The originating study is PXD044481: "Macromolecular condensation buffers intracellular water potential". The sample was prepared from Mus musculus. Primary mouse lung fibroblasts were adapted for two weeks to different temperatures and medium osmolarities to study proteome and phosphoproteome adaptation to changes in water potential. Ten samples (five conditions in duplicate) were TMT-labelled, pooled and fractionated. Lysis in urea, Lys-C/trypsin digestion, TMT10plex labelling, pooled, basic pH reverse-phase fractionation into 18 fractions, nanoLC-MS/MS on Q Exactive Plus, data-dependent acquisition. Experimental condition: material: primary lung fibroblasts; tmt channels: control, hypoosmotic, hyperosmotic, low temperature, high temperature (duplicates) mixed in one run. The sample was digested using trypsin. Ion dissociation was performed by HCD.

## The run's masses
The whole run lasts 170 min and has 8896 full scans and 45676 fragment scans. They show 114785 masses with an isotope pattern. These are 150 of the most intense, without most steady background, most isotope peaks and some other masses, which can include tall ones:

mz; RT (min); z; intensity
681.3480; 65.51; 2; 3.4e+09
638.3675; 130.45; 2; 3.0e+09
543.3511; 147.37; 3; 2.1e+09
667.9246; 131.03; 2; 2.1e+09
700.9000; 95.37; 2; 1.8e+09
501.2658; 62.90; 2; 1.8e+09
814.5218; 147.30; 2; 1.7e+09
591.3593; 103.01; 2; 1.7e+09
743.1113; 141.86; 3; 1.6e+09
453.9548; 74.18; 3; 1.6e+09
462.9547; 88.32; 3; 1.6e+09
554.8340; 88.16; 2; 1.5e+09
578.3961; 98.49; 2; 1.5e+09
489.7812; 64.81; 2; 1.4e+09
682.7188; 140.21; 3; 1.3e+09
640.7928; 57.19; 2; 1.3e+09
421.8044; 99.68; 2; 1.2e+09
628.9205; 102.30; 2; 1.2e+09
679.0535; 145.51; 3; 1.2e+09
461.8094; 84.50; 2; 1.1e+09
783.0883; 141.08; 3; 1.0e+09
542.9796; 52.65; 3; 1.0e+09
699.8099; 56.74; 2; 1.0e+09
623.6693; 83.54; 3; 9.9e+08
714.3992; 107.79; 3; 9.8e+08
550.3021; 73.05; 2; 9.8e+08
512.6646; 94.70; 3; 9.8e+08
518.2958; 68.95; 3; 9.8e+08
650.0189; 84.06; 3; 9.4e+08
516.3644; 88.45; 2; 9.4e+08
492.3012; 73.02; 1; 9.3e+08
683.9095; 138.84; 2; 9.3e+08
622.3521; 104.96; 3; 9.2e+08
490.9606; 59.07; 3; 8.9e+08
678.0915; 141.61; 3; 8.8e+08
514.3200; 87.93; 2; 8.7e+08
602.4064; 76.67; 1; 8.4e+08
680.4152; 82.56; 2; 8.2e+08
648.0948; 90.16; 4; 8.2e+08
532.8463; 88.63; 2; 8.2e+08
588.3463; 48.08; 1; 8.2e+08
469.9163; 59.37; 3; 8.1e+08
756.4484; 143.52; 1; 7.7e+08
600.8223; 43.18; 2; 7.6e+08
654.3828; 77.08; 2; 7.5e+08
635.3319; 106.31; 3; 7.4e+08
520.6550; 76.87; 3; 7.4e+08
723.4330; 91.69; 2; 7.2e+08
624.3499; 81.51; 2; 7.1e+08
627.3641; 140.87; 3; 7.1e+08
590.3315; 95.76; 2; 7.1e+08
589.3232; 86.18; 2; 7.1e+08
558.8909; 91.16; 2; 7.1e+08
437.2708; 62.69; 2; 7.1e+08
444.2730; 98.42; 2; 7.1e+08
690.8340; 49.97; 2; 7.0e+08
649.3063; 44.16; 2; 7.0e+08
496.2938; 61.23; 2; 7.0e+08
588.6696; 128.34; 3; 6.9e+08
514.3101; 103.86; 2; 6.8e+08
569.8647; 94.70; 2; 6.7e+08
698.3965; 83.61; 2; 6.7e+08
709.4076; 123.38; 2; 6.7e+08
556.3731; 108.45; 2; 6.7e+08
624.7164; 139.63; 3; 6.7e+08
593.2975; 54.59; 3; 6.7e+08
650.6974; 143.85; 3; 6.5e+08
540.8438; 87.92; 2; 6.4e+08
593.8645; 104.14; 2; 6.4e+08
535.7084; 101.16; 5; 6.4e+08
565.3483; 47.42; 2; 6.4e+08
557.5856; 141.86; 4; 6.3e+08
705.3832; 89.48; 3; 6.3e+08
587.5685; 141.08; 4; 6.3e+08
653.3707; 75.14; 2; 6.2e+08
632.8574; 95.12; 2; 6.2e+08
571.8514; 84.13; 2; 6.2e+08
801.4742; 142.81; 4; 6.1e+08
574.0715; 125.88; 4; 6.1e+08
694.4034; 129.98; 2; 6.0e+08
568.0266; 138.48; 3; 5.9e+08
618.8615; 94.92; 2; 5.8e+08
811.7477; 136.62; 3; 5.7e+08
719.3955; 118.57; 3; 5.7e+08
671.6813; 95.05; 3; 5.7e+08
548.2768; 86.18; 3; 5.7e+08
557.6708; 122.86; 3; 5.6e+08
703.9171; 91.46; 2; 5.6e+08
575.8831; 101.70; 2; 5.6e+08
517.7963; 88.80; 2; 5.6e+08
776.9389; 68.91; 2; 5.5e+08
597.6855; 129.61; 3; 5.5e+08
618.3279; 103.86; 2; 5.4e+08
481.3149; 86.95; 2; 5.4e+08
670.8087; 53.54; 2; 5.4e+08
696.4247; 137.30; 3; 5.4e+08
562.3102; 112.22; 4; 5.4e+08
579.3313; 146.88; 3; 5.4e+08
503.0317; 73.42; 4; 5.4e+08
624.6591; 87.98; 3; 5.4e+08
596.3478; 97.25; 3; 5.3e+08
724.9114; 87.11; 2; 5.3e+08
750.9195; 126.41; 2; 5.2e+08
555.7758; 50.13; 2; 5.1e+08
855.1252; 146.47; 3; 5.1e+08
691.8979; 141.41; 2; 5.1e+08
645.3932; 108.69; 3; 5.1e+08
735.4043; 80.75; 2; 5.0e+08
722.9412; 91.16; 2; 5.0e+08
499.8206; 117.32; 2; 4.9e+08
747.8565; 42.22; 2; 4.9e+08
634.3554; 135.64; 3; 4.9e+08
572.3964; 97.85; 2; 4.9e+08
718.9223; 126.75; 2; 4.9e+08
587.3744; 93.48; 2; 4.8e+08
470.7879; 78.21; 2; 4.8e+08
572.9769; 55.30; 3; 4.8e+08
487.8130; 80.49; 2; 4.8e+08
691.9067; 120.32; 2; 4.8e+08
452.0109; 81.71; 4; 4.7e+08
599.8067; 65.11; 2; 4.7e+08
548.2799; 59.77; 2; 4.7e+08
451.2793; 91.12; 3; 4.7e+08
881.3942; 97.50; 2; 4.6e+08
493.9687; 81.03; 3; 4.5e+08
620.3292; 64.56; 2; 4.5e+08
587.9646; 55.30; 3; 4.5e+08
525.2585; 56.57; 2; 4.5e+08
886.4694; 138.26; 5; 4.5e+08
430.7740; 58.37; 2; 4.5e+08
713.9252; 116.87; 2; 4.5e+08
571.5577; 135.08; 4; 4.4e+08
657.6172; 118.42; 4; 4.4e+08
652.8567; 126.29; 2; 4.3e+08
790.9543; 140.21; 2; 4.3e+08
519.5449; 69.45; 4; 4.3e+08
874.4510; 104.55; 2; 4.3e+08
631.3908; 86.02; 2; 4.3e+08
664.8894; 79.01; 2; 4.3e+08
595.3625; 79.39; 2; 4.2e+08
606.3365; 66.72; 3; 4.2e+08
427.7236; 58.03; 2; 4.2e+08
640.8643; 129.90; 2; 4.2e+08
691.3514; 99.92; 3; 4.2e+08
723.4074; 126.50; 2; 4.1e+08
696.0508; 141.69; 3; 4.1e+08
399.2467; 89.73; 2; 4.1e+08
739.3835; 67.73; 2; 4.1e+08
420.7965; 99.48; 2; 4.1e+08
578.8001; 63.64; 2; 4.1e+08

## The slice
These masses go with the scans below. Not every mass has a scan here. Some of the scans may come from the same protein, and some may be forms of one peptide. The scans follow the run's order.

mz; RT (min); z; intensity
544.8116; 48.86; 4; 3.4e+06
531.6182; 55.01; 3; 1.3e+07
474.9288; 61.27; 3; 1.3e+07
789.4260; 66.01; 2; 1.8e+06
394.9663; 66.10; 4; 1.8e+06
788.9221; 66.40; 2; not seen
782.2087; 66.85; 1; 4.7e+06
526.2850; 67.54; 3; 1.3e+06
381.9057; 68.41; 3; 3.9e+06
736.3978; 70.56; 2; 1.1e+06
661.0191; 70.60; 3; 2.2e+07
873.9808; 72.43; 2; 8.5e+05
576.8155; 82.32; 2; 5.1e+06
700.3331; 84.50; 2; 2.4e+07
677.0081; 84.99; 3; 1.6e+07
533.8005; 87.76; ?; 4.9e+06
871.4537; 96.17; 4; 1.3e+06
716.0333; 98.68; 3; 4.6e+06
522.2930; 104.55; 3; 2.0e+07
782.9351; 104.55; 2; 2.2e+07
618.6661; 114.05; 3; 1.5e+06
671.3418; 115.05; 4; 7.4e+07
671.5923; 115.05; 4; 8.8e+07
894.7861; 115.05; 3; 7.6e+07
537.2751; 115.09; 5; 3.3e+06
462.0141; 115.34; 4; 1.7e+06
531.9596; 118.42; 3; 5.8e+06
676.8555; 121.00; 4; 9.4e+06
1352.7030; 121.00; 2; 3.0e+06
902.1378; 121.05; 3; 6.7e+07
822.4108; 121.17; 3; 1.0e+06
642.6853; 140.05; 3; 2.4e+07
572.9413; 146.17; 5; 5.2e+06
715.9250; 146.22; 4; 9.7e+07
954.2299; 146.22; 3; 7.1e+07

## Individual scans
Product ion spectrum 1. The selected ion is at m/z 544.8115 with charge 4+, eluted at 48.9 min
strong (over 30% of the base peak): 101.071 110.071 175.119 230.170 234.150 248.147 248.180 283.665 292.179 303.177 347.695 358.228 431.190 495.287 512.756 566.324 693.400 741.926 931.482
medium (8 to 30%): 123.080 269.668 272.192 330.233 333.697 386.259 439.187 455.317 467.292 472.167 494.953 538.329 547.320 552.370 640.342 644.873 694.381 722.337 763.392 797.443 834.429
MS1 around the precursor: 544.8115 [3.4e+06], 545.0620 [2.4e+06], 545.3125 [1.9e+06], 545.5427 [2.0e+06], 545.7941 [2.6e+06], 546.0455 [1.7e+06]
Annotated peaks:
- y(1) +R, 175.119
- y(5), 547.320
- y(7) +SE, 763.392
- y(8) +A, 834.429
- y(9) +P, 931.482
- y(10)^2 +K(tmt), 644.873
- y(11)^2 +P, 693.400
- y(12)^2 +P, 741.926
- y(12)^3, 494.953
- b(1) +(tmt)-Q, 358.228
- b(2) +H, 495.287
- b(2)^2, 248.147
- b(3) +A, 566.324
- b(3)^2, 283.665
- b(4) +Q, 694.381
- b(4)^2, 347.695
- y(13)-17^2, 797.443
- a(1), 330.233
- a(2), 467.292
- a(3), 538.329
- internal PK(tmt), 455.317
- internal PPK(tmt), 552.370
- immonium Q, 101.071
- immonium H, 110.071
- whole tag, 230.170
Likeliest peptide: (tmt)-QHAQPPK(tmt)PASESSVVR (prob. 99%)
Source protein: TBC domain-containing protein kinase-like protein (Tbck, Q8BM85)

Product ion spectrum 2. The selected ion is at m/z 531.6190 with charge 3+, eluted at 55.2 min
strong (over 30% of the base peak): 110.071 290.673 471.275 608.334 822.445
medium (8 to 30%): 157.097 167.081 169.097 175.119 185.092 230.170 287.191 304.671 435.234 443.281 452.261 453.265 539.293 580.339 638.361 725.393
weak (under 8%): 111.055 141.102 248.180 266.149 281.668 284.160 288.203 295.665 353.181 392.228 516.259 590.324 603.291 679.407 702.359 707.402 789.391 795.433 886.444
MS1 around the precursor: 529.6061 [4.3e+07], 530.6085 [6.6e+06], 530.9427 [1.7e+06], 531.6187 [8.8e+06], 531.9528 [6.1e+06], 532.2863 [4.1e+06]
Annotated peaks:
- y(1) +R, 175.119
- y(4) +PPM(ox), 516.259
- y(5) +S, 603.291
- y(6) +V, 702.359
- y(7) +S, 789.391
- y(8) +P, 886.444
- b(1) +(tmt)-G, 287.191
- b(3) +PS, 471.275
- b(4) +H, 608.334
- b(4)^2, 304.671
- b(5) +V, 707.402
- b(9)^2, 539.293
- y(4)-64, 452.261
- y(6)-64, 638.361
- y(7)-64, 725.393
- y(8)-64, 822.445
- b(3)-18, 453.265
- b(4)-18, 590.324
- b(4)-18^2, 295.665
- a(3), 443.281
- a(4), 580.339
- a(5), 679.407
- internal PS-28, 157.097
- internal PS-18, 167.081
- internal PS, 185.092
- internal VPS-18, 266.149
- internal VPS, 284.160
- immonium H, 110.071
- whole tag, 230.170
Likeliest peptide: (tmt)-GPSHVPSVSPPM(ox)R (prob. 99%)
Source protein: Basement membrane-specific heparan sulfate proteoglycan core protein (Hspg2, E9PZ16)

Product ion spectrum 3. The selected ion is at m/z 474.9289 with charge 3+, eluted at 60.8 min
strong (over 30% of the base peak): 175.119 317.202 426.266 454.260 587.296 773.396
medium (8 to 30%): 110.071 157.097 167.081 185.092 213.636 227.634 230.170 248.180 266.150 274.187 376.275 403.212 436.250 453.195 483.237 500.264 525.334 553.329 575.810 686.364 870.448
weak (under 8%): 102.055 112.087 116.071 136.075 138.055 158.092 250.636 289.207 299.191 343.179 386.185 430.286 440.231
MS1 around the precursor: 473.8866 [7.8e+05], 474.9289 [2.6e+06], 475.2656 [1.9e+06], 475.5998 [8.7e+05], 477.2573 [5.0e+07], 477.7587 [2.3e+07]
Annotated peaks:
- y(1) +R, 175.119
- y(3) +PM, 403.212
- y(4) +P, 500.264
- y(4)^2, 250.636
- y(5) +S, 587.296
- y(6) +V, 686.364
- y(7) +S, 773.396
- y(8) +P, 870.448
- b(1) +(tmt)-S, 317.202
- b(2) +H, 454.260
- b(2)^2, 227.634
- b(3) +V, 553.329
- y(1)-17, 158.092
- y(3)-17, 386.185
- y(4)-17, 483.237
- b(2)-18, 436.250
- a(1), 289.207
- a(2), 426.266
- a(3), 525.334
- internal PS-28, 157.097
- internal PS-18, 167.081
- internal PS, 185.092
- immonium H, 110.071
- immonium R-17, 112.087
- whole tag, 230.170
Likeliest peptide: (tmt)-SHVPSVSPPMR (prob. 99%)
Source protein: Basement membrane-specific heparan sulfate proteoglycan core protein (Hspg2, E9PZ16)

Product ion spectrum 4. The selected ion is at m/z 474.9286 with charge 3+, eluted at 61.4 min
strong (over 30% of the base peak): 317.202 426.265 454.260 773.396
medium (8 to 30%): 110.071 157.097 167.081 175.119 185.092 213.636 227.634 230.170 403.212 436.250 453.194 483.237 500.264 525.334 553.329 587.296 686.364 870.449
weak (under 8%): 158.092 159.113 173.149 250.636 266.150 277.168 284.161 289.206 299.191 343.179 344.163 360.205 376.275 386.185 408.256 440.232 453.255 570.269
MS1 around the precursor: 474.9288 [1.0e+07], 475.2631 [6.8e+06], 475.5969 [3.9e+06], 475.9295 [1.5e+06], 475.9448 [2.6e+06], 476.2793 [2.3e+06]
The same precursor as scan 3. The peaks in common include that scan's y(1), y(3), y(4), y(4)^2, y(5), y(6), y(7) and y(8).
Annotated peaks:
- y(1) +R, 175.119
- y(3) +PM, 403.212
- y(4) +P, 500.264
- y(4)^2, 250.636
- y(5) +S, 587.296
- y(6) +V, 686.364
- y(7) +S, 773.396
- y(8) +P, 870.449
- b(1) +(tmt)-S, 317.202
- b(2) +H, 454.260
- b(2)^2, 227.634
- b(3) +V, 553.329
- b(3)^2, 277.168
- y(1)-17, 158.092
- y(3)-17, 386.185
- y(4)-17, 483.237
- y(5)-17, 570.269
- b(2)-18, 436.250
- b(5)-18^2, 360.205
- b(7)-18^2, 453.255
- a(1), 289.206
- a(2), 426.265
- a(3), 525.334
- internal PS-28, 157.097
- internal PS-18, 167.081
- internal PS, 185.092
- internal VPS-18, 266.150
- internal VPS, 284.161
- immonium H, 110.071
- whole tag, 230.170
Likeliest peptide: (tmt)-SHVPSVSPPMR (prob. 99%)
Source protein: Basement membrane-specific heparan sulfate proteoglycan core protein (Hspg2, E9PZ16)

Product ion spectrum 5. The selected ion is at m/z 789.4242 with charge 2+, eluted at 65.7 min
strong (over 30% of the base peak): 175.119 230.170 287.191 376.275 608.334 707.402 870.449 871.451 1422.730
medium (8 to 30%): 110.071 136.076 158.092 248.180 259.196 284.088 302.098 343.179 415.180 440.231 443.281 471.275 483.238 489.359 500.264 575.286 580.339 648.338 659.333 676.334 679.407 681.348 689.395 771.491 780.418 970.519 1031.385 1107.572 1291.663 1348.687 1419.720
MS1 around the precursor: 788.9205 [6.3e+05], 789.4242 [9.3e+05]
Annotated peaks:
- y(1) +R, 175.119
- y(4) +PPM, 500.264
- y(8), 870.449
- b(1) +(tmt)-G, 287.191
- b(3) +PS, 471.275
- b(4) +H, 608.334
- b(5) +V, 707.402
- y(1)-17, 158.092
- y(4)-17, 483.238
- b(5)-18, 689.395
- a(1), 259.196
- a(3), 443.281
- a(4), 580.339
- a(5), 679.407
- prec-17^2, 780.418
- immonium H, 110.071
- whole tag, 230.170
- y(8) iso1, 871.451
Likeliest peptide: (tmt)-GPSHVPSVSPPMR via the M+1 peak (prob. 99%)
Source protein: Basement membrane-specific heparan sulfate proteoglycan core protein (Hspg2, E9PZ16)

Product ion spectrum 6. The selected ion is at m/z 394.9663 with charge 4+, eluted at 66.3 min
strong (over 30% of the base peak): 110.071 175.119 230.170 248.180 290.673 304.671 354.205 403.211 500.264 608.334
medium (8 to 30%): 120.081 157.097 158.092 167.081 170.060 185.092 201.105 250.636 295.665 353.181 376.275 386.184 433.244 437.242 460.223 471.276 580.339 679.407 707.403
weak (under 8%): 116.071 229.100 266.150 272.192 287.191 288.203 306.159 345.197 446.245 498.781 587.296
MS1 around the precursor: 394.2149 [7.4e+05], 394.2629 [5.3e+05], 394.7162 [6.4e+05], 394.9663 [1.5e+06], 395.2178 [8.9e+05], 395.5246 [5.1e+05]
Relative to scan 2, this peptide measures about 16.00 Da lighter. The peaks in common include scan 2's b(1), b(3), b(4), b(4)^2, b(5) and y(1). Shifted by that mass: scan 2's y(4) to 500.264, y(5) to 587.296.
Annotated peaks:
- y(1) +R, 175.119
- y(2) +M, 306.159
- y(3) +P, 403.211
- y(4) +P, 500.264
- y(4)^2, 250.636
- y(5) +S, 587.296
- b(1) +(tmt)-G, 287.191
- b(3) +PS, 471.276
- b(4) +H, 608.334
- b(4)^2, 304.671
- b(5) +V, 707.403
- b(5)^2, 354.205
- b(7)^2 +PS, 446.245
- y(1)-17, 158.092
- y(3)-17, 386.184
- b(4)-18^2, 295.665
- b(5)-18^2, 345.197
- b(7)-18^2, 437.242
- a(4), 580.339
- a(5), 679.407
- internal PS-28, 157.097
- internal PS-18, 167.081
- internal PS, 185.092
- internal PM-28, 201.105
- internal PM, 229.100
- immonium H, 110.071
- whole tag, 230.170
Likeliest peptide: (tmt)-GPSHVPSVSPPMR (prob. 99%)
Source protein: Basement membrane-specific heparan sulfate proteoglycan core protein (Hspg2, E9PZ16)

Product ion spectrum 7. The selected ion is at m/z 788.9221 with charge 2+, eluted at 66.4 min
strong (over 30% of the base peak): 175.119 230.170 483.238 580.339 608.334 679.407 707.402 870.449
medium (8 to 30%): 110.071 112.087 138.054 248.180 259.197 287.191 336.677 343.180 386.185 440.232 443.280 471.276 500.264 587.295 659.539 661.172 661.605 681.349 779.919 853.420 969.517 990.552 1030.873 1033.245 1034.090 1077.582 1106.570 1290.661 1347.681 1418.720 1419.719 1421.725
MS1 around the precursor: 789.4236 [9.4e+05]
Same neutral mass as scan 6, at another charge and at about the same time. The peaks in common include scan 6's b(1), b(3), b(4), b(5), y(1), y(4) and y(5).
Annotated peaks:
- y(1) +R, 175.119
- y(4) +PPM, 500.264
- y(5) +S, 587.295
- y(8) +PSV, 870.449
- y(9) +V, 969.517
- y(10) +H, 1106.570
- y(12) +PS, 1290.661
- b(1) +(tmt)-G, 287.191
- b(3) +PS, 471.276
- b(4) +H, 608.334
- b(5) +V, 707.402
- b(8) +PSV, 990.552
- b(9) +S, 1077.582
- y(3)-17, 386.185
- y(4)-17, 483.238
- y(8)-17, 853.420
- a(1), 259.197
- a(3), 443.280
- a(4), 580.339
- a(5), 679.407
- prec-18^2, 779.919
- immonium H, 110.071
- immonium R-17, 112.087
- whole tag, 230.170
Likeliest peptide: (tmt)-GPSHVPSVSPPMR (prob. 90%)
Source protein: Basement membrane-specific heparan sulfate proteoglycan core protein (Hspg2, E9PZ16)

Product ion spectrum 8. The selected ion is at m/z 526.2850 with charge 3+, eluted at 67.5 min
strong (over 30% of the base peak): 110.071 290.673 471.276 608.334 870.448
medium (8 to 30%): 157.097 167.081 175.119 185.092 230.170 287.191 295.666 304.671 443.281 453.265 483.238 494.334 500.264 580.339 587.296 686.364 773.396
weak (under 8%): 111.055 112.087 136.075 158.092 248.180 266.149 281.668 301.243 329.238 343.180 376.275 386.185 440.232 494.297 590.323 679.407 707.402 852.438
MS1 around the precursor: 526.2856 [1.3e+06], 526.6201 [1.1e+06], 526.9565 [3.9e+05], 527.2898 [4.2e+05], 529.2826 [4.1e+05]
The same neutral mass as scan 6, in a different charge state. The peaks in common include scan 6's b(1), b(3), b(4), b(4)^2, b(5), y(1), y(4) and y(5).
Annotated peaks:
- y(1) +R, 175.119
- y(4) +PPM, 500.264
- y(5) +S, 587.296
- y(6) +V, 686.364
- y(7) +S, 773.396
- y(8) +P, 870.448
- b(1) +(tmt)-G, 287.191
- b(3) +PS, 471.276
- b(4) +H, 608.334
- b(4)^2, 304.671
- b(5) +V, 707.402
- y(1)-17, 158.092
- y(3)-17, 386.185
- y(4)-17, 483.238
- y(8)-18, 852.438
- b(3)-18, 453.265
- b(4)-18, 590.323
- b(4)-18^2, 295.666
- a(3), 443.281
- a(4), 580.339
- a(5), 679.407
- internal PS-28, 157.097
- internal PS-18, 167.081
- internal PS, 185.092
- immonium H, 110.071
- immonium R-17, 112.087
- whole tag, 230.170
Likeliest peptide: (tmt)-GPSHVPSVSPPMR (prob. 99%)
Source protein: Basement membrane-specific heparan sulfate proteoglycan core protein (Hspg2, E9PZ16)

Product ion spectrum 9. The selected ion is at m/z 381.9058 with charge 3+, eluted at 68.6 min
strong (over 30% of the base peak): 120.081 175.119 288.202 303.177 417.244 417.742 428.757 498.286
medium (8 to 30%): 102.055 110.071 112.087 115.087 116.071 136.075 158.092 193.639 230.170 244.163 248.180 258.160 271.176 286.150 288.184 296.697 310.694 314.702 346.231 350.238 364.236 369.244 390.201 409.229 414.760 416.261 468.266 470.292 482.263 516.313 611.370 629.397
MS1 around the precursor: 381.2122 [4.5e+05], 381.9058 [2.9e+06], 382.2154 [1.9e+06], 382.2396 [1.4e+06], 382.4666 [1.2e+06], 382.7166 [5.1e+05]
Annotated peaks:
- y(1) +R, 175.119
- y(2) +L, 288.202
- y(3) +E, 417.244
- y(4) +V, 516.313
- y(5) +L, 629.397
- b(1)^2 +(tmt)-R, 193.639
- b(2)^2 +E, 258.160
- b(3)^2 +L, 314.702
- b(4)^2 +V, 364.236
- b(5)^2 +E, 428.757
- y(1)-17, 158.092
- y(2)-17, 271.176
- b(2)-17, 498.286
- b(3)-17, 611.370
- immonium E, 102.055
- immonium R-17, 112.087
- whole tag, 230.170
Likeliest peptide: (tmt)-RELVELR (prob. 99%)
Source protein: TFG protein (Tfg, Q9Z1A1)

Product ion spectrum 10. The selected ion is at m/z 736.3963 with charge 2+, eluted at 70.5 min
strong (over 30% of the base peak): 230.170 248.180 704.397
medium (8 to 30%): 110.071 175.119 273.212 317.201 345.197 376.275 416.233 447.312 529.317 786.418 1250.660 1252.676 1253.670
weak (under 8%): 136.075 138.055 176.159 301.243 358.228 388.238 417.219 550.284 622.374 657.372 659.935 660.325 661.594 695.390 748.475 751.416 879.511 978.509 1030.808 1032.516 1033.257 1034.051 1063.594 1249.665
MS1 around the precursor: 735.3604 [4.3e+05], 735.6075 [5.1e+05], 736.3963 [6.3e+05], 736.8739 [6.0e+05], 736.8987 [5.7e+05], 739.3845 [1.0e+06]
Annotated peaks:
- y(1) +K(tmt), 376.275
- y(2) +A, 447.312
- y(5) +STI, 748.475
- y(6) +M, 879.511
- b(1) +(tmt)-D, 345.197
- y(8)-64, 1063.594
- b(4)-64, 660.325
- b(8)-64, 1032.516
- a(1), 317.201
- prec-64^2, 704.397
- whole tag, 230.170
Likeliest peptide: (tmt)-DM(ox)TMSTIAK(tmt) (prob. 80%); (tmt)-DMTM(ox)STIAK(tmt) (prob. 10%); (tmt)-DALQEM(ox)YK(tmt) (prob. 5%)
Source protein: Tissue alpha-L-fucosidase (Fuca1, Q99LJ1)

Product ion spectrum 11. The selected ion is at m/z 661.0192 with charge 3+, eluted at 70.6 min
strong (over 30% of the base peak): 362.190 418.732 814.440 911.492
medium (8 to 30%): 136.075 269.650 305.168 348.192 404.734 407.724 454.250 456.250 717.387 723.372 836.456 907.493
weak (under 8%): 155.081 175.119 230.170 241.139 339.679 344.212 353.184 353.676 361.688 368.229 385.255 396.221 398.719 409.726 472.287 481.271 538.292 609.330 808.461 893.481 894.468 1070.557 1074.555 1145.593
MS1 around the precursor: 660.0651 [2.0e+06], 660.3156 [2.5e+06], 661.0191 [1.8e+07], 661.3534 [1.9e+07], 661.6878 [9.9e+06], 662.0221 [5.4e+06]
Annotated peaks:
- y(1) +R, 175.119
- y(3) +PI, 385.255
- y(4) +S, 472.287
- y(7) +GST, 717.387
- y(8) +P, 814.440
- y(8)^2, 407.724
- y(9) +P, 911.492
- y(9)^2, 456.250
- y(10) +Y, 1074.555
- y(11) +A, 1145.593
- b(1) +(tmt)-N, 344.212
- b(2) +H, 481.271
- b(2)^2, 241.139
- b(3) +G, 538.292
- b(3)^2, 269.650
- b(4) +A, 609.330
- b(4)^2, 305.168
- b(5) +N, 723.372
- b(5)^2, 362.190
- b(6) +L, 836.456
- b(6)^2, 418.732
- b(7) +A, 907.493
- b(7)^2, 454.250
- b(8) +Y, 1070.557
- y(3)-17, 368.229
- y(8)-18^2, 398.719
- y(9)-18, 893.481
- y(9)-17, 894.468
- b(5)-18^2, 353.184
- b(5)-17^2, 353.676
- b(6)-18^2, 409.726
- a(6), 808.461
- internal PG, 155.081
- internal LAY, 348.192
- immonium Y, 136.075
- whole tag, 230.170
Likeliest peptide: (tmt)-NHGANLAYPPGSTSPIR (prob. 99%)
Source protein: Basement membrane-specific heparan sulfate proteoglycan core protein (Hspg2, E9PZ16)

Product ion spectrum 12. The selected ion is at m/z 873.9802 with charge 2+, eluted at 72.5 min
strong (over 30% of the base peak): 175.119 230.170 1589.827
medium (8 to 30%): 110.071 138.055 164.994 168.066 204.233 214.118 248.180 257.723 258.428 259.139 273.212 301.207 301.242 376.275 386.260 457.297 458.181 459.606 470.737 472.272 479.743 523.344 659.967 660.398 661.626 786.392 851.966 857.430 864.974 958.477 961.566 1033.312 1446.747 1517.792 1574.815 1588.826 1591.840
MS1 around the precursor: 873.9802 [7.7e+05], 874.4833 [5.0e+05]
Annotated peaks:
- y(1) +R, 175.119
- y(9), 961.566
- y(14), 1446.747
- b(1) +(tmt)-A, 301.207
- b(3) +GN, 472.272
- b(6) +GQE, 786.392
- b(7) +A, 857.430
- b(8) +T, 958.477
- y(2)-17, 259.139
- a(1), 273.212
- prec-18^2, 864.974
- whole tag, 230.170
Likeliest peptide: (tmt)-AGNGQEATITVTVTR (prob. 90%)
Source protein: Basement membrane-specific heparan sulfate proteoglycan core protein (Hspg2, E9PZ16)

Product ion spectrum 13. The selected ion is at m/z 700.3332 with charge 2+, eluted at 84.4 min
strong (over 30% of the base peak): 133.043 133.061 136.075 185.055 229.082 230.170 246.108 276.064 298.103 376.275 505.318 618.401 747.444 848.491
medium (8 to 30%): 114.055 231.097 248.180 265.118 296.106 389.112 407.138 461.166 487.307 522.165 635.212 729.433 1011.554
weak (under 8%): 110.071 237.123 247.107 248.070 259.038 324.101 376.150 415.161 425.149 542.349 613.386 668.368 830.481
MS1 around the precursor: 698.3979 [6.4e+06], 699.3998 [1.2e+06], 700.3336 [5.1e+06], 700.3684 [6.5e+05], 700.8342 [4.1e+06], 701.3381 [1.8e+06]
Annotated peaks:
- y(1) +K(tmt), 376.275
- y(2) +E, 505.318
- y(3) +L, 618.401
- y(4) +E, 747.444
- y(5) +T, 848.491
- y(6) +Y, 1011.554
- b(1) +(ac)-A, 114.055
- b(2) +D, 229.082
- b(3) +C(cam), 389.112
- y(2)-18, 487.307
- y(4)-18, 729.433
- y(5)-18, 830.481
- b(5)-18, 635.212
- internal TE, 231.097
- internal YT-28, 237.123
- internal YT-18, 247.107
- internal DC(cam)-28, 248.070
- internal YT, 265.118
- internal DC(cam), 276.064
- internal C(cam)Y-28, 296.106
- internal C(cam)Y, 324.101
- internal C(cam)YT-18, 407.138
- internal C(cam)YT, 425.149
- immonium C(cam), 133.043
- immonium Y, 136.075
- whole tag, 230.170
Likeliest peptide: (ac)-ADC(cam)YTELEK(tmt) (prob. 99%)
Source protein: Protein S100-A16 (S100a16, Q9D708)

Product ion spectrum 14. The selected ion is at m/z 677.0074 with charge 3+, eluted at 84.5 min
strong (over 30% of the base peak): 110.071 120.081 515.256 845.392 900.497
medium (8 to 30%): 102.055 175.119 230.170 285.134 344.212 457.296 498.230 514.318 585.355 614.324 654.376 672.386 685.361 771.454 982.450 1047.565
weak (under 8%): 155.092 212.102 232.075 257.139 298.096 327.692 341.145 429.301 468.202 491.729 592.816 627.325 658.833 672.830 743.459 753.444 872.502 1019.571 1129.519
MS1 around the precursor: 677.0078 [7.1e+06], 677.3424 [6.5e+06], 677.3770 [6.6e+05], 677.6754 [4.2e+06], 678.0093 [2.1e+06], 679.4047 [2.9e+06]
Annotated peaks:
- y(1) +R, 175.119
- y(4) +PNE, 515.256
- y(5) +V, 614.324
- y(6) +A, 685.361
- y(7) +C(cam), 845.392
- y(8) +H, 982.450
- y(8)^2, 491.729
- y(9) +F, 1129.519
- b(1) +(tmt)-N, 344.212
- b(2) +I, 457.296
- b(3) +G, 514.318
- b(4) +A, 585.355
- b(5) +S, 672.386
- b(6) +V, 771.454
- b(7) +E, 900.497
- b(8) +F, 1047.565
- b(9)^2 +H, 592.816
- b(10)^2 +C(cam), 672.830
- y(4)-17, 498.230
- b(5)-18, 654.376
- b(6)-18, 753.444
- a(2), 429.301
- a(6), 743.459
- a(7), 872.502
- a(8), 1019.571
- internal PN, 212.102
- internal C(cam)A, 232.075
- internal FH-28, 257.139
- internal FH, 285.134
- internal HC(cam), 298.096
- internal PNE, 341.145
- internal HC(cam)AV, 468.202
- immonium E, 102.055
- immonium H, 110.071
- immonium F, 120.081
- whole tag, 230.170
Likeliest peptide: (tmt)-NIGASVEFHC(cam)AVPNER (prob. 99%)
Source protein: Basement membrane-specific heparan sulfate proteoglycan core protein (Hspg2, E9PZ16)

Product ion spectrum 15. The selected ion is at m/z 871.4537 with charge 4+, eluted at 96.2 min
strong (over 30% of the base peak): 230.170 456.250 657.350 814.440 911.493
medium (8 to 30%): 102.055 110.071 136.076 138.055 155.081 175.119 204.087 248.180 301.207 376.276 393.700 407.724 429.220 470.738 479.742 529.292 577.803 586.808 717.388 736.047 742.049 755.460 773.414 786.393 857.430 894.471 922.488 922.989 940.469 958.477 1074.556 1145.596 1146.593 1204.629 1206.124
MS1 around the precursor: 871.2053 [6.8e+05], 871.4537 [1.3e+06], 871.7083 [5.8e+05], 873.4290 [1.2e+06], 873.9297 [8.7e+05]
Annotated peaks:
- y(1) +R, 175.119
- y(7), 717.388
- y(8) +P, 814.440
- y(8)^2, 407.724
- y(9) +P, 911.493
- y(9)^2, 456.250
- y(10) +Y, 1074.556
- y(11) +A, 1145.596
- b(1) +(tmt)-A, 301.207
- b(4) +GNG, 529.292
- b(5) +Q, 657.350
- b(6) +E, 786.393
- b(7) +A, 857.430
- b(8) +T, 958.477
- b(16)^2, 922.488
- y(9)-17, 894.471
- y(22)-17^2, 1146.593
- b(8)-18, 940.469
- internal PG, 155.081
- immonium E, 102.055
- immonium H, 110.071
- immonium Y, 136.076
- whole tag, 230.170
- b(16)^2 iso1, 922.989
Likeliest peptide: (tmt)-AGNGQEATITVTVTRN(deam)HGANLAYPPGSTSPIR via the M+2 peak (prob. 75%); (tmt)-AGNGQEATITVTVTRNHGAN(deam)LAYPPGSTSPIR via the M+2 peak (prob. 10%)
Source protein: Basement membrane-specific heparan sulfate proteoglycan core protein (Hspg2, E9PZ16)

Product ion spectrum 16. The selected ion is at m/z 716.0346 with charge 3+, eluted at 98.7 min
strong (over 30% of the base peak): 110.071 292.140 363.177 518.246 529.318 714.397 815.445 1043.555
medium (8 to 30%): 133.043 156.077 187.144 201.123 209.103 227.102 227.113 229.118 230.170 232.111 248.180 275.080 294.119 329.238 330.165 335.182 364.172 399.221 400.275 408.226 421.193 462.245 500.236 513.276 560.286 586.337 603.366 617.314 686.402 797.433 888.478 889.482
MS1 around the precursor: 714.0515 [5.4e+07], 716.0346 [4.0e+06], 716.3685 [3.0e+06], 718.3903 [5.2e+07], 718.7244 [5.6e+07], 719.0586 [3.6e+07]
Annotated peaks:
- y(1) +H, 156.077
- y(2) +A, 227.113
- y(3) +H, 364.172
- y(4) +G, 421.193
- y(5) +P, 518.246
- y(6) +V, 617.314
- b(1) +(tmt)-V, 329.238
- b(2) +A, 400.275
- b(3) +E, 529.318
- b(4) +G, 586.337
- b(5) +Q, 714.397
- b(6) +T, 815.445
- b(8) +LD, 1043.555
- y(2)-18, 209.103
- b(6)-18, 797.433
- a(5), 686.402
- internal LD-28, 201.123
- internal LD, 229.118
- internal NC(cam), 275.080
- internal PGH, 292.140
- internal TLD, 330.165
- internal PGHA, 363.177
- immonium H, 110.071
- immonium C(cam), 133.043
- whole tag, 230.170
Likeliest peptide: (tmt)-VAEGQTLDLNC(cam)VVPGHAH (prob. 99%)
Source protein: Basement membrane-specific heparan sulfate proteoglycan core protein (Hspg2, E9PZ16)

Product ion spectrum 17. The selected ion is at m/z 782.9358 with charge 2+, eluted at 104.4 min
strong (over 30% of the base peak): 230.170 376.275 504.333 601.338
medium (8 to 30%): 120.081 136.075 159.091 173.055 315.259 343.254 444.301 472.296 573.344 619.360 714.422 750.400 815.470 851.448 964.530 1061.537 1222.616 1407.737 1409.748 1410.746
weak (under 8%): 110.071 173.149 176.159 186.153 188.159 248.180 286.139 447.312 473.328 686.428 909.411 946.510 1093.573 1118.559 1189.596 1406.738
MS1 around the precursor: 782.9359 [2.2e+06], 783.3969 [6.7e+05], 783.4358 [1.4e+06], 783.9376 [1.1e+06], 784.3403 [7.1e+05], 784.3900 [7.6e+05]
Annotated peaks:
- y(1) +K(tmt), 376.275
- y(2) +A, 447.312
- y(3) +G, 504.333
- y(4) +D, 619.360
- y(5) +M, 750.400
- y(6) +T, 851.448
- y(7) +I, 964.530
- y(8) +E, 1093.573
- y(9) +E, 1222.616
- b(1) +(tmt)-L, 343.254
- b(2) +E, 472.296
- b(3) +E, 601.338
- b(4) +I, 714.422
- b(5) +T, 815.470
- b(6) +M, 946.510
- b(7) +D, 1061.537
- b(8) +G, 1118.559
- b(9) +A, 1189.596
- a(1), 315.259
- a(2), 444.301
- a(3), 573.344
- a(4), 686.428
- internal DG, 173.055
- whole tag, 230.170
Likeliest peptide: (tmt)-LEEITMDGAK(tmt) (prob. 99%)
Source protein: Nucleolar protein 56 (Nop56, Q9D6Z1)

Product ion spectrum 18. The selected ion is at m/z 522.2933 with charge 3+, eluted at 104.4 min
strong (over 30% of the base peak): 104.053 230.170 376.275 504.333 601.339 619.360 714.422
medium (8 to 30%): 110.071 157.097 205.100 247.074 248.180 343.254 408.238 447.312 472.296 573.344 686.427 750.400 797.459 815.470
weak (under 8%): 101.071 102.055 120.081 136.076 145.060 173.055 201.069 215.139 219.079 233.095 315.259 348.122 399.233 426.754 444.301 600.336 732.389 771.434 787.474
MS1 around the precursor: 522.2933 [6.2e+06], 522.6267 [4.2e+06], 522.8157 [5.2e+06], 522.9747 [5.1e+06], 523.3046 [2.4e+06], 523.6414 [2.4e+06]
The same neutral mass as scan 17, in a different charge state and at about the same time. Recurring here: scan 17's b(3), b(4), b(5), y(1), y(2), y(3), y(4) and y(5).
Annotated peaks:
- y(1) +K(tmt), 376.275
- y(2) +A, 447.312
- y(3) +G, 504.333
- y(4) +D, 619.360
- y(5) +M, 750.400
- b(1) +(tmt)-L, 343.254
- b(2) +E, 472.296
- b(3) +E, 601.339
- b(4) +I, 714.422
- b(5) +T, 815.470
- y(5)-18, 732.389
- b(5)-18, 797.459
- a(1), 315.259
- a(2), 444.301
- a(3), 573.344
- a(4), 686.427
- a(5), 787.474
- internal DG-28, 145.060
- internal DG, 173.055
- internal TM-28, 205.100
- internal IT, 215.139
- internal MD-28, 219.079
- internal TM, 233.095
- internal MD, 247.074
- internal TMD, 348.122
- immonium E, 102.055
- immonium M, 104.053
- whole tag, 230.170
Likeliest peptide: (tmt)-LEEITMDGAK(tmt) (prob. 99%)
Source protein: Nucleolar protein 56 (Nop56, Q9D6Z1)

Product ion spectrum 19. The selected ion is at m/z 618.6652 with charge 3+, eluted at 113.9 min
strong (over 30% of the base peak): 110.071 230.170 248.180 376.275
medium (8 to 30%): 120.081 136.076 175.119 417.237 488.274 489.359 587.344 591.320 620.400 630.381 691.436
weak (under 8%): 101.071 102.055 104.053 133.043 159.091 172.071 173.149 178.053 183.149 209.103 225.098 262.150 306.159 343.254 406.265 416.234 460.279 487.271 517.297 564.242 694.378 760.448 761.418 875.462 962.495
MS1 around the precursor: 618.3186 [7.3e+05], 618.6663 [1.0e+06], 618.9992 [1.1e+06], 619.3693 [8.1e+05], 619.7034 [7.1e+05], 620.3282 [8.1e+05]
Annotated peaks:
- y(1) +K(tmt), 376.275
- y(2) +L, 489.359
- y(3) +M, 620.400
- y(4) +A, 691.436
- b(4), 694.378
- b(3)-64, 517.297
- b(4)-64, 630.381
- b(5)-64, 761.418
- b(6)-64, 875.462
- b(7)-64, 962.495
- internal HA, 209.103
- internal SH, 225.098
- immonium M, 104.053
- immonium H, 110.071
- immonium F, 120.081
- whole tag, 230.170
Likeliest peptide: (tmt)-M(ox)FGLMNSHAMLK(tmt) (prob. 90%)
Source protein: Basement membrane-specific heparan sulfate proteoglycan core protein (Hspg2, E9PZ16)

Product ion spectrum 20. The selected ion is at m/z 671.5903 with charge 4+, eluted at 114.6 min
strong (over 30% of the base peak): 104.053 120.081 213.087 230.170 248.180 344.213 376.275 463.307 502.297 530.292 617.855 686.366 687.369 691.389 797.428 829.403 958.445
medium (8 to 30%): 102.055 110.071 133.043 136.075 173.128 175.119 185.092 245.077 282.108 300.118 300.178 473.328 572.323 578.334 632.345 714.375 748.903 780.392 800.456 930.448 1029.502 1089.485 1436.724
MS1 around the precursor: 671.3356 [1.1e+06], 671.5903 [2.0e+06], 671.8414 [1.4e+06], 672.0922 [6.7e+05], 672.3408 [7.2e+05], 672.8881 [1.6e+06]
Annotated peaks:
- y(1) +K(tmt), 376.275
- y(2) +S, 463.307
- y(3) +D, 578.334
- y(5) +SD, 780.392
- y(7)^2 +PK(tmt), 617.855
- y(8)^2 +F, 691.389
- y(9)^2 +D, 748.903
- y(10)^2 +P, 797.428
- b(1) +(tmt)-N, 344.213
- b(2) +W, 530.292
- b(4) +PS, 714.375
- b(5) +D, 829.403
- b(6) +E, 958.445
- b(7) +M, 1089.485
- a(2), 502.297
- a(6), 930.448
- internal PS, 185.092
- internal PD, 213.087
- internal DE, 245.077
- internal PSD-18, 282.108
- internal PSD, 300.118
- immonium E, 102.055
- immonium M, 104.053
- immonium F, 120.081
- whole tag, 230.170
Likeliest peptide: (tmt)-NWPSDEMPDFPK(tmt)SDDSK(tmt) via the M+1 peak (prob. 99%)
Source protein: Rho GTPase-activating protein 1 (Arhgap1, Q5FWK3)

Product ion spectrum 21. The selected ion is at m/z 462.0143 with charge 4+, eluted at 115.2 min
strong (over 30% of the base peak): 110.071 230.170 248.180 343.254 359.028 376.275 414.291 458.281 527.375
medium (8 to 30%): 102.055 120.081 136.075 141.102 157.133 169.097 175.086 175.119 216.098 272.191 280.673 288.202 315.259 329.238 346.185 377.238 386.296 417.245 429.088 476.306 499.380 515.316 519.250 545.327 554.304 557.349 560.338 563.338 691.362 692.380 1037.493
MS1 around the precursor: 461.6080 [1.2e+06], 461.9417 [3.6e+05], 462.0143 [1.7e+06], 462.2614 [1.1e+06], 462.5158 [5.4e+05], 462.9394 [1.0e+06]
Annotated peaks:
- y(1) +R, 175.119
- y(2) +L, 288.202
- y(3) +E, 417.245
- y(4) +H, 554.304
- y(5) +H, 691.362
- y(5)^2, 346.185
- y(8) +TNM, 1037.493
- y(8)^2, 519.250
- b(1) +(tmt)-L, 343.254
- b(2) +A, 414.291
- b(3) +L, 527.375
- a(1), 315.259
- a(2), 386.296
- a(3), 499.380
- internal PA-28, 141.102
- internal PA, 169.097
- internal TN, 216.098
- immonium E, 102.055
- immonium H, 110.071
- whole tag, 230.170
Likeliest peptide: (tmt)-LALPALTNMHHELR (prob. 99%)
Source protein: Basement membrane-specific heparan sulfate proteoglycan core protein (Hspg2, E9PZ16)

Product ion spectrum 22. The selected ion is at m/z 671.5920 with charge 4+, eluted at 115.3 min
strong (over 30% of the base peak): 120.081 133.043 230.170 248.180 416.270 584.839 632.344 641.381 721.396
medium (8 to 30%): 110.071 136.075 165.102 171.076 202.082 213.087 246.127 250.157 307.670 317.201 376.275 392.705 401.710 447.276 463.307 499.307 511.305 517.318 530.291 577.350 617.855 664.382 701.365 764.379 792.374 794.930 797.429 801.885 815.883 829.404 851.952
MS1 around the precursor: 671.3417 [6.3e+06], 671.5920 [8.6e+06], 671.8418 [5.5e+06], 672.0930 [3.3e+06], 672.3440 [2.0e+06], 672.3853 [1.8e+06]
Annotated peaks:
- y(1) +K(tmt), 376.275
- y(2) +S, 463.307
- y(7)^2, 617.855
- y(10)^2 +PDF, 797.429
- b(2) +(tmt)-NW, 530.291
- b(5) +PSD, 829.404
- immonium F, 120.081
- whole tag, 230.170
Likeliest peptide: (tmt)-NWPSDEMPDFPK(tmt)SDDSK(tmt) via the M+1 peak (prob. 80%)
Source protein: Rho GTPase-activating protein 1 (Arhgap1, Q5FWK3), if the peptide is right

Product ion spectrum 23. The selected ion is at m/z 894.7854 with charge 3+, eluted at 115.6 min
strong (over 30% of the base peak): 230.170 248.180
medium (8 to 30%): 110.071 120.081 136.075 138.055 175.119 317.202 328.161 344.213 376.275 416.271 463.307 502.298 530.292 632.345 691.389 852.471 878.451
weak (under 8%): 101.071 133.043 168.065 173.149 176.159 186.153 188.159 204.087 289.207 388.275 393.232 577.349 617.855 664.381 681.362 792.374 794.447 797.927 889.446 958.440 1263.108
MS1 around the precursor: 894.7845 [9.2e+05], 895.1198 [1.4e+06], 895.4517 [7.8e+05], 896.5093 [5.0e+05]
Annotated peaks:
- y(1) +K(tmt), 376.275
- y(2) +S, 463.307
- y(7)^2, 617.855
- y(8)^2 +F, 691.389
- b(1) +(tmt)-N, 344.213
- b(2) +W, 530.292
- b(6), 958.440
- a(2), 502.298
- immonium F, 120.081
- whole tag, 230.170
Likeliest peptide: (tmt)-NWPSDEMPDFPK(tmt)SDDSK(tmt) (prob. 90%)
Source protein: Rho GTPase-activating protein 1 (Arhgap1, Q5FWK3)

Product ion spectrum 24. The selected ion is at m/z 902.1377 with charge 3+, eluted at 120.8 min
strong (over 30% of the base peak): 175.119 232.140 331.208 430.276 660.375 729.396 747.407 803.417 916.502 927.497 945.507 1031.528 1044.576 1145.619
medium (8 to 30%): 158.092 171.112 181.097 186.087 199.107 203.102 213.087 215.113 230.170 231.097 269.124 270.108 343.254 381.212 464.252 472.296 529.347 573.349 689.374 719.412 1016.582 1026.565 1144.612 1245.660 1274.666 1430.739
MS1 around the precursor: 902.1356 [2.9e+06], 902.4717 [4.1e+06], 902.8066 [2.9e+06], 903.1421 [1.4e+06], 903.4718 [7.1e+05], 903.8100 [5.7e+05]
Annotated peaks:
- y(1) +R, 175.119
- y(2) +G, 232.140
- y(3) +V, 331.208
- y(4) +V, 430.276
- y(5) +V, 529.347
- y(6) +C(cam), 689.374
- y(7) +N, 803.417
- y(8) +L, 916.502
- y(9) +D, 1031.528
- y(10) +L, 1144.612
- y(11) +T, 1245.660
- y(13) +GQ, 1430.739
- b(1) +(tmt)-I, 343.254
- b(2) +E, 472.296
- b(3) +T, 573.349
- b(4) +S, 660.375
- b(5) +S, 747.407
- b(7) +PT, 945.507
- b(8) +V, 1044.576
- b(9) +T, 1145.619
- b(10) +E, 1274.666
- y(1)-17, 158.092
- y(2)-17, 215.113
- b(5)-18, 729.396
- b(7)-18, 927.497
- b(8)-18, 1026.565
- a(5), 719.412
- a(8), 1016.582
- internal PT-28, 171.112
- internal PT-18, 181.097
- internal GQ, 186.087
- internal PT, 199.107
- internal ET-28, 203.102
- internal ET-18, 213.087
- internal ET, 231.097
- whole tag, 230.170
Likeliest peptide: (tmt)-IETSSPTVTEGQTLDLNC(cam)VVVGR (prob. 99%)
Source protein: Basement membrane-specific heparan sulfate proteoglycan core protein (Hspg2, E9PZ16)

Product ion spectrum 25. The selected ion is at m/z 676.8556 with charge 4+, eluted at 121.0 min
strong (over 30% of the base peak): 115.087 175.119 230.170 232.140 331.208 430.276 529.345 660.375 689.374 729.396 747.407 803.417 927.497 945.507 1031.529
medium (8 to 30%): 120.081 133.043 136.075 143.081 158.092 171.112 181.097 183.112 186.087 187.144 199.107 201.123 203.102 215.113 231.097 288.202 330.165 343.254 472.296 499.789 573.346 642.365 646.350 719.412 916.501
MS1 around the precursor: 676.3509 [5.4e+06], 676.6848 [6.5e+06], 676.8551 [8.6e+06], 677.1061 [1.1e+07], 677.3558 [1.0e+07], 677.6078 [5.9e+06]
Same neutral mass as scan 24, in a different charge state and at about the same time. Recurring here: scan 24's y(2), y(3), y(4), y(5), y(6), y(7), y(8) and y(9).
Annotated peaks:
- y(1) +R, 175.119
- y(2) +G, 232.140
- y(3) +V, 331.208
- y(4) +V, 430.276
- y(5) +V, 529.345
- y(6) +C(cam), 689.374
- y(7) +N, 803.417
- y(8) +L, 916.501
- y(9) +D, 1031.529
- b(1) +(tmt)-I, 343.254
- b(2) +E, 472.296
- b(3) +T, 573.346
- b(4) +S, 660.375
- b(5) +S, 747.407
- b(7) +PT, 945.507
- y(1)-17, 158.092
- y(2)-17, 215.113
- b(4)-18, 642.365
- b(5)-18, 729.396
- b(7)-18, 927.497
- a(5), 719.412
- internal PT-28, 171.112
- internal PT-18, 181.097
- internal TV-18, 183.112
- internal GQ, 186.087
- internal PT, 199.107
- internal TV, 201.123
- internal ET-28, 203.102
- internal ET, 231.097
- internal VTE, 330.165
- immonium C(cam), 133.043
- whole tag, 230.170
Likeliest peptide: (tmt)-IETSSPTVTEGQTLDLNC(cam)VVVGR (prob. 99%)
Source protein: Basement membrane-specific heparan sulfate proteoglycan core protein (Hspg2, E9PZ16)

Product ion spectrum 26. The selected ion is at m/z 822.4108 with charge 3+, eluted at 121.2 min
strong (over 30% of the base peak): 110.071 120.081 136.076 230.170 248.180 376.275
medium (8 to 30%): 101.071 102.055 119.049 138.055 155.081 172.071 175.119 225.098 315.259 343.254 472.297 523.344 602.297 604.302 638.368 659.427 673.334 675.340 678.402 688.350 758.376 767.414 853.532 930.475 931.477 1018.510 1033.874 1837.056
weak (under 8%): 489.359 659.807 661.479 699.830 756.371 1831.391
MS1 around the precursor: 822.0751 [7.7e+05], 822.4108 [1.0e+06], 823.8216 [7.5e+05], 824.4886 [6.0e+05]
Annotated peaks: -
Likeliest peptide: no confident match

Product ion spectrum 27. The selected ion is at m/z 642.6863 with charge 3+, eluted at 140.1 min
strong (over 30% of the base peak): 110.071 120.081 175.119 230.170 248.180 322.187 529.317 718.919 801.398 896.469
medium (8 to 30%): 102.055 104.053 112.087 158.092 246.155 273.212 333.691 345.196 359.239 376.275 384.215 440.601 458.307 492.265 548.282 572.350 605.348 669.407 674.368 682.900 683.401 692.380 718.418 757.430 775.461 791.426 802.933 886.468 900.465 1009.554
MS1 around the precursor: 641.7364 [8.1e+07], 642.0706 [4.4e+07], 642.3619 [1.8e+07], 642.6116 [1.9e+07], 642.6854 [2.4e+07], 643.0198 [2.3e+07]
Annotated peaks:
- y(1) +R, 175.119
- y(2) +F, 322.187
- y(4) +PE, 548.282
- y(14)^2, 791.426
- b(1) +(tmt)-D, 345.196
- b(2) +F, 492.265
- b(3) +I, 605.348
- b(4) +S, 692.380
- b(6) +FG, 896.469
- b(7) +L, 1009.554
- b(13)^2, 802.933
- y(1)-17, 158.092
- y(7)-17, 801.398
- y(8)-17, 900.465
- b(4)-18, 674.368
- immonium E, 102.055
- immonium R-17, 112.087
- immonium F, 120.081
- whole tag, 230.170
Likeliest peptide: (tmt)-DFISFGLVGGRPEFR (prob. 99%)
Source protein: Basement membrane-specific heparan sulfate proteoglycan core protein (Hspg2, E9PZ16)

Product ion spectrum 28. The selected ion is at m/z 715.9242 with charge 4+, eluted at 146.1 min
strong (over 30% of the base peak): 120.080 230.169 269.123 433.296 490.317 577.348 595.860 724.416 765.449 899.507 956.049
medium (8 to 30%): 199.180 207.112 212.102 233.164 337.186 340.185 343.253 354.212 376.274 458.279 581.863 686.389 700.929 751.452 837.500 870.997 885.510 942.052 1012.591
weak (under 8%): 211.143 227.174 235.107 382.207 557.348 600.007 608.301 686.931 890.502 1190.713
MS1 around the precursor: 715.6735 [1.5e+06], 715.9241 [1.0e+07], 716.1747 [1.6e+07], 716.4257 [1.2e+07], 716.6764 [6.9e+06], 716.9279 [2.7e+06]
Annotated peaks:
- y(1) +K(tmt), 376.274
- y(2) +G, 433.296
- y(3) +G, 490.317
- y(4) +S, 577.348
- y(5) +F, 724.416
- y(6) +L, 837.500
- b(1) +(tmt)-L, 343.253
- b(2) +D, 458.279
- b(3) +V, 557.348
- b(4) +E, 686.389
- b(6) +FK(tmt), 1190.713
- b(6)^2, 595.860
- b(8)^2 +PL, 700.929
- b(9)^2 +E, 765.449
- b(11)^2 +PN, 870.997
- b(12)^2 +G, 899.507
- b(13)^2 +I, 956.049
- b(14)^2 +L, 1012.591
- b(12)-18^2, 890.502
- internal IL-28, 199.180
- internal FS-28, 207.112
- internal PL, 211.143
- internal PN, 212.102
- internal IL, 227.174
- internal FS, 235.107
- internal PNG, 269.123
- internal PLE, 340.185
- internal PNGI, 382.207
- internal PLEPNG, 608.301
- immonium F, 120.080
- whole tag, 230.169
Likeliest peptide: (tmt)-LDVEFK(tmt)PLEPNGILLFSGGK(tmt) (prob. 99%)
Source protein: Basement membrane-specific heparan sulfate proteoglycan core protein (Hspg2, E9PZ16)

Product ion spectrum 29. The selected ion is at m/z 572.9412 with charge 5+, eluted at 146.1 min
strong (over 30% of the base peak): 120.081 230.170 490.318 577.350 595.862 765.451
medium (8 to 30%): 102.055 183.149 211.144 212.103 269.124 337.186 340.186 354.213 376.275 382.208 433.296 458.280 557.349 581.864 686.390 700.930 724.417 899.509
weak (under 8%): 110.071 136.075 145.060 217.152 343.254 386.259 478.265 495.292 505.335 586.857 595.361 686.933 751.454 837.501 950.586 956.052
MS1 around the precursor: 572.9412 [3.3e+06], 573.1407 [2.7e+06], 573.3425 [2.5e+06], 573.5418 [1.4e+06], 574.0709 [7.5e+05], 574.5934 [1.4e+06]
Same neutral mass as scan 28, in a different charge state and at about the same time. Shared peaks include that scan's b(12)^2, b(13)^2, y(1), y(2), y(3), y(4), y(5) and y(6).
Annotated peaks:
- y(1) +K(tmt), 376.275
- y(2) +G, 433.296
- y(2)^2, 217.152
- y(3) +G, 490.318
- y(4) +S, 577.350
- y(5) +F, 724.417
- y(6) +L, 837.501
- y(7) +L, 950.586
- b(1) +(tmt)-L, 343.254
- b(2) +D, 458.280
- b(3) +V, 557.349
- b(4) +E, 686.390
- b(6)^2 +FK(tmt), 595.862
- b(8)^2 +PL, 700.930
- b(9)^2 +E, 765.451
- b(12)^2 +PNG, 899.509
- b(13)^2 +I, 956.052
- b(6)-18^2, 586.857
- internal SG, 145.060
- internal PL-28, 183.149
- internal PL, 211.144
- internal PN, 212.103
- internal PNG, 269.124
- internal PLE, 340.186
- internal PNGI, 382.208
- internal PNGIL, 495.292
- internal FK(tmt), 505.335
- immonium E, 102.055
- immonium F, 120.081
- whole tag, 230.170
Likeliest peptide: (tmt)-LDVEFK(tmt)PLEPNGILLFSGGK(tmt) (prob. 99%)
Source protein: Basement membrane-specific heparan sulfate proteoglycan core protein (Hspg2, E9PZ16)

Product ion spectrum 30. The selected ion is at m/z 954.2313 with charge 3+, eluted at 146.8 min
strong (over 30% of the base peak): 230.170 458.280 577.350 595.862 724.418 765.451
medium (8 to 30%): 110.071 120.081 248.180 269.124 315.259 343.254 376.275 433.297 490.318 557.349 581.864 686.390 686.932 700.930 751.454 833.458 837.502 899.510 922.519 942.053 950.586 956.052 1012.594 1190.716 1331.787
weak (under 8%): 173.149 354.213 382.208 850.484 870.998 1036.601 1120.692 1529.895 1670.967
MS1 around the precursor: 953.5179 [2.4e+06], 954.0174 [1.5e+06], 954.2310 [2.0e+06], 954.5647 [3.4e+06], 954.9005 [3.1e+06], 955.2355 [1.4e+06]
The same neutral mass as scan 29, at another charge. The peaks in common include scan 29's b(13)^2, y(1), y(2), y(3), y(4), y(5), y(6) and y(7).
Annotated peaks:
- y(1) +K(tmt), 376.275
- y(2) +G, 433.297
- y(3) +G, 490.318
- y(4) +S, 577.350
- y(5) +F, 724.418
- y(6) +L, 837.502
- y(7) +L, 950.586
- y(9) +GI, 1120.692
- y(11) +PN, 1331.787
- y(14) +PLE, 1670.967
- b(1) +(tmt)-L, 343.254
- b(2) +D, 458.280
- b(3) +V, 557.349
- b(4) +E, 686.390
- b(5) +F, 833.458
- b(6) +K(tmt), 1190.716
- b(6)^2, 595.862
- b(8)^2 +PL, 700.930
- b(9) +E, 1529.895
- b(9)^2, 765.451
- b(11)^2 +PN, 870.998
- b(12)^2 +G, 899.510
- b(13)^2 +I, 956.052
- b(14)^2 +L, 1012.594
- a(1), 315.259
- internal PNG, 269.124
- internal PNGI, 382.208
- immonium F, 120.081
- whole tag, 230.170
Likeliest peptide: (tmt)-LDVEFK(tmt)PLEPNGILLFSGGK(tmt) (prob. 99%)
Source protein: Basement membrane-specific heparan sulfate proteoglycan core protein (Hspg2, E9PZ16)

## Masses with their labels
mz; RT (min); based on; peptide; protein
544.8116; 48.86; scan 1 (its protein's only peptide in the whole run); (tmt)-QHAQPPK(tmt)PASESSVVR; Tbck (rests on one peptide)
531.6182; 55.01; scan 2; (tmt)-GPSHVPSVSPPM(ox)R; Hspg2
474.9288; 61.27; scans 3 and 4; (tmt)-SHVPSVSPPMR; Hspg2
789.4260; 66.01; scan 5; (tmt)-GPSHVPSVSPPMR via the M+1 peak; Hspg2
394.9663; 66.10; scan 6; (tmt)-GPSHVPSVSPPMR; Hspg2
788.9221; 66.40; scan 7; (tmt)-GPSHVPSVSPPMR; Hspg2
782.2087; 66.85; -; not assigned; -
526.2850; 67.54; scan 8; (tmt)-GPSHVPSVSPPMR; Hspg2
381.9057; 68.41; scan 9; (tmt)-RELVELR; Tfg
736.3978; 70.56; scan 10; (tmt)-DM(ox)TMSTIAK(tmt) (site uncertain); Fuca1
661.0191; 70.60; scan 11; (tmt)-NHGANLAYPPGSTSPIR; Hspg2
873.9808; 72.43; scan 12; (tmt)-AGNGQEATITVTVTR; Hspg2
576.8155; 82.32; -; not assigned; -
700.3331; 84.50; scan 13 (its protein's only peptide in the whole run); (ac)-ADC(cam)YTELEK(tmt); S100a16 (rests on one peptide)
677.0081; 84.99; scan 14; (tmt)-NIGASVEFHC(cam)AVPNER; Hspg2
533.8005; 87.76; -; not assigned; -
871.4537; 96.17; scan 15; (tmt)-AGNGQEATITVTVTRN(deam)HGANLAYPPGSTSPIR via the M+2 peak (uncertain); Hspg2
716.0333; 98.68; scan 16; (tmt)-VAEGQTLDLNC(cam)VVPGHAH; Hspg2
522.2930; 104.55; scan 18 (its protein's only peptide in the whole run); (tmt)-LEEITMDGAK(tmt); Nop56 (rests on one peptide)
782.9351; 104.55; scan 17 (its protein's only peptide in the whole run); (tmt)-LEEITMDGAK(tmt); Nop56 (rests on one peptide)
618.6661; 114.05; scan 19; (tmt)-M(ox)FGLMNSHAMLK(tmt); Hspg2
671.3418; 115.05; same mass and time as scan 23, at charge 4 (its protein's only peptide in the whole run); (tmt)-NWPSDEMPDFPK(tmt)SDDSK(tmt); Arhgap1 (rests on one peptide)
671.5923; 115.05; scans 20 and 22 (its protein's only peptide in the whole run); (tmt)-NWPSDEMPDFPK(tmt)SDDSK(tmt) via the M+1 peak; Arhgap1 (rests on one peptide)
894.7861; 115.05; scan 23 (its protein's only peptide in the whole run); (tmt)-NWPSDEMPDFPK(tmt)SDDSK(tmt); Arhgap1 (rests on one peptide)
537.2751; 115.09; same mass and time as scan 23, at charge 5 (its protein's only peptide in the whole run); (tmt)-NWPSDEMPDFPK(tmt)SDDSK(tmt); Arhgap1 (rests on one peptide)
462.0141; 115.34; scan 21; (tmt)-LALPALTNMHHELR; Hspg2
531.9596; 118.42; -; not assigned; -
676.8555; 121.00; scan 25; (tmt)-IETSSPTVTEGQTLDLNC(cam)VVVGR; Hspg2
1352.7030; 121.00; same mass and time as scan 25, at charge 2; (tmt)-IETSSPTVTEGQTLDLNC(cam)VVVGR; Hspg2
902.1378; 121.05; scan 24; (tmt)-IETSSPTVTEGQTLDLNC(cam)VVVGR; Hspg2
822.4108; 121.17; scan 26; not assigned; -
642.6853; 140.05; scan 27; (tmt)-DFISFGLVGGRPEFR; Hspg2
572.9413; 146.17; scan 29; (tmt)-LDVEFK(tmt)PLEPNGILLFSGGK(tmt); Hspg2
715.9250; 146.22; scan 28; (tmt)-LDVEFK(tmt)PLEPNGILLFSGGK(tmt); Hspg2
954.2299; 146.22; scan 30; (tmt)-LDVEFK(tmt)PLEPNGILLFSGGK(tmt); Hspg2

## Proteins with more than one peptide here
- Scans 2, 3, 4, 5, 6, 7, 8, 11, 12, 14, 15, 16, 19, 21, 24, 25, 27, 28, 29 and 30: 12 peptides of Basement membrane-specific heparan sulfate proteoglycan core protein (Hspg2, E9PZ16). These scans cover residues 2313-2344, 2619-2654, 2736-2753, 3156-3167, 3408-3423, 3715-3729 and 3932-3965 of its 4383 residues.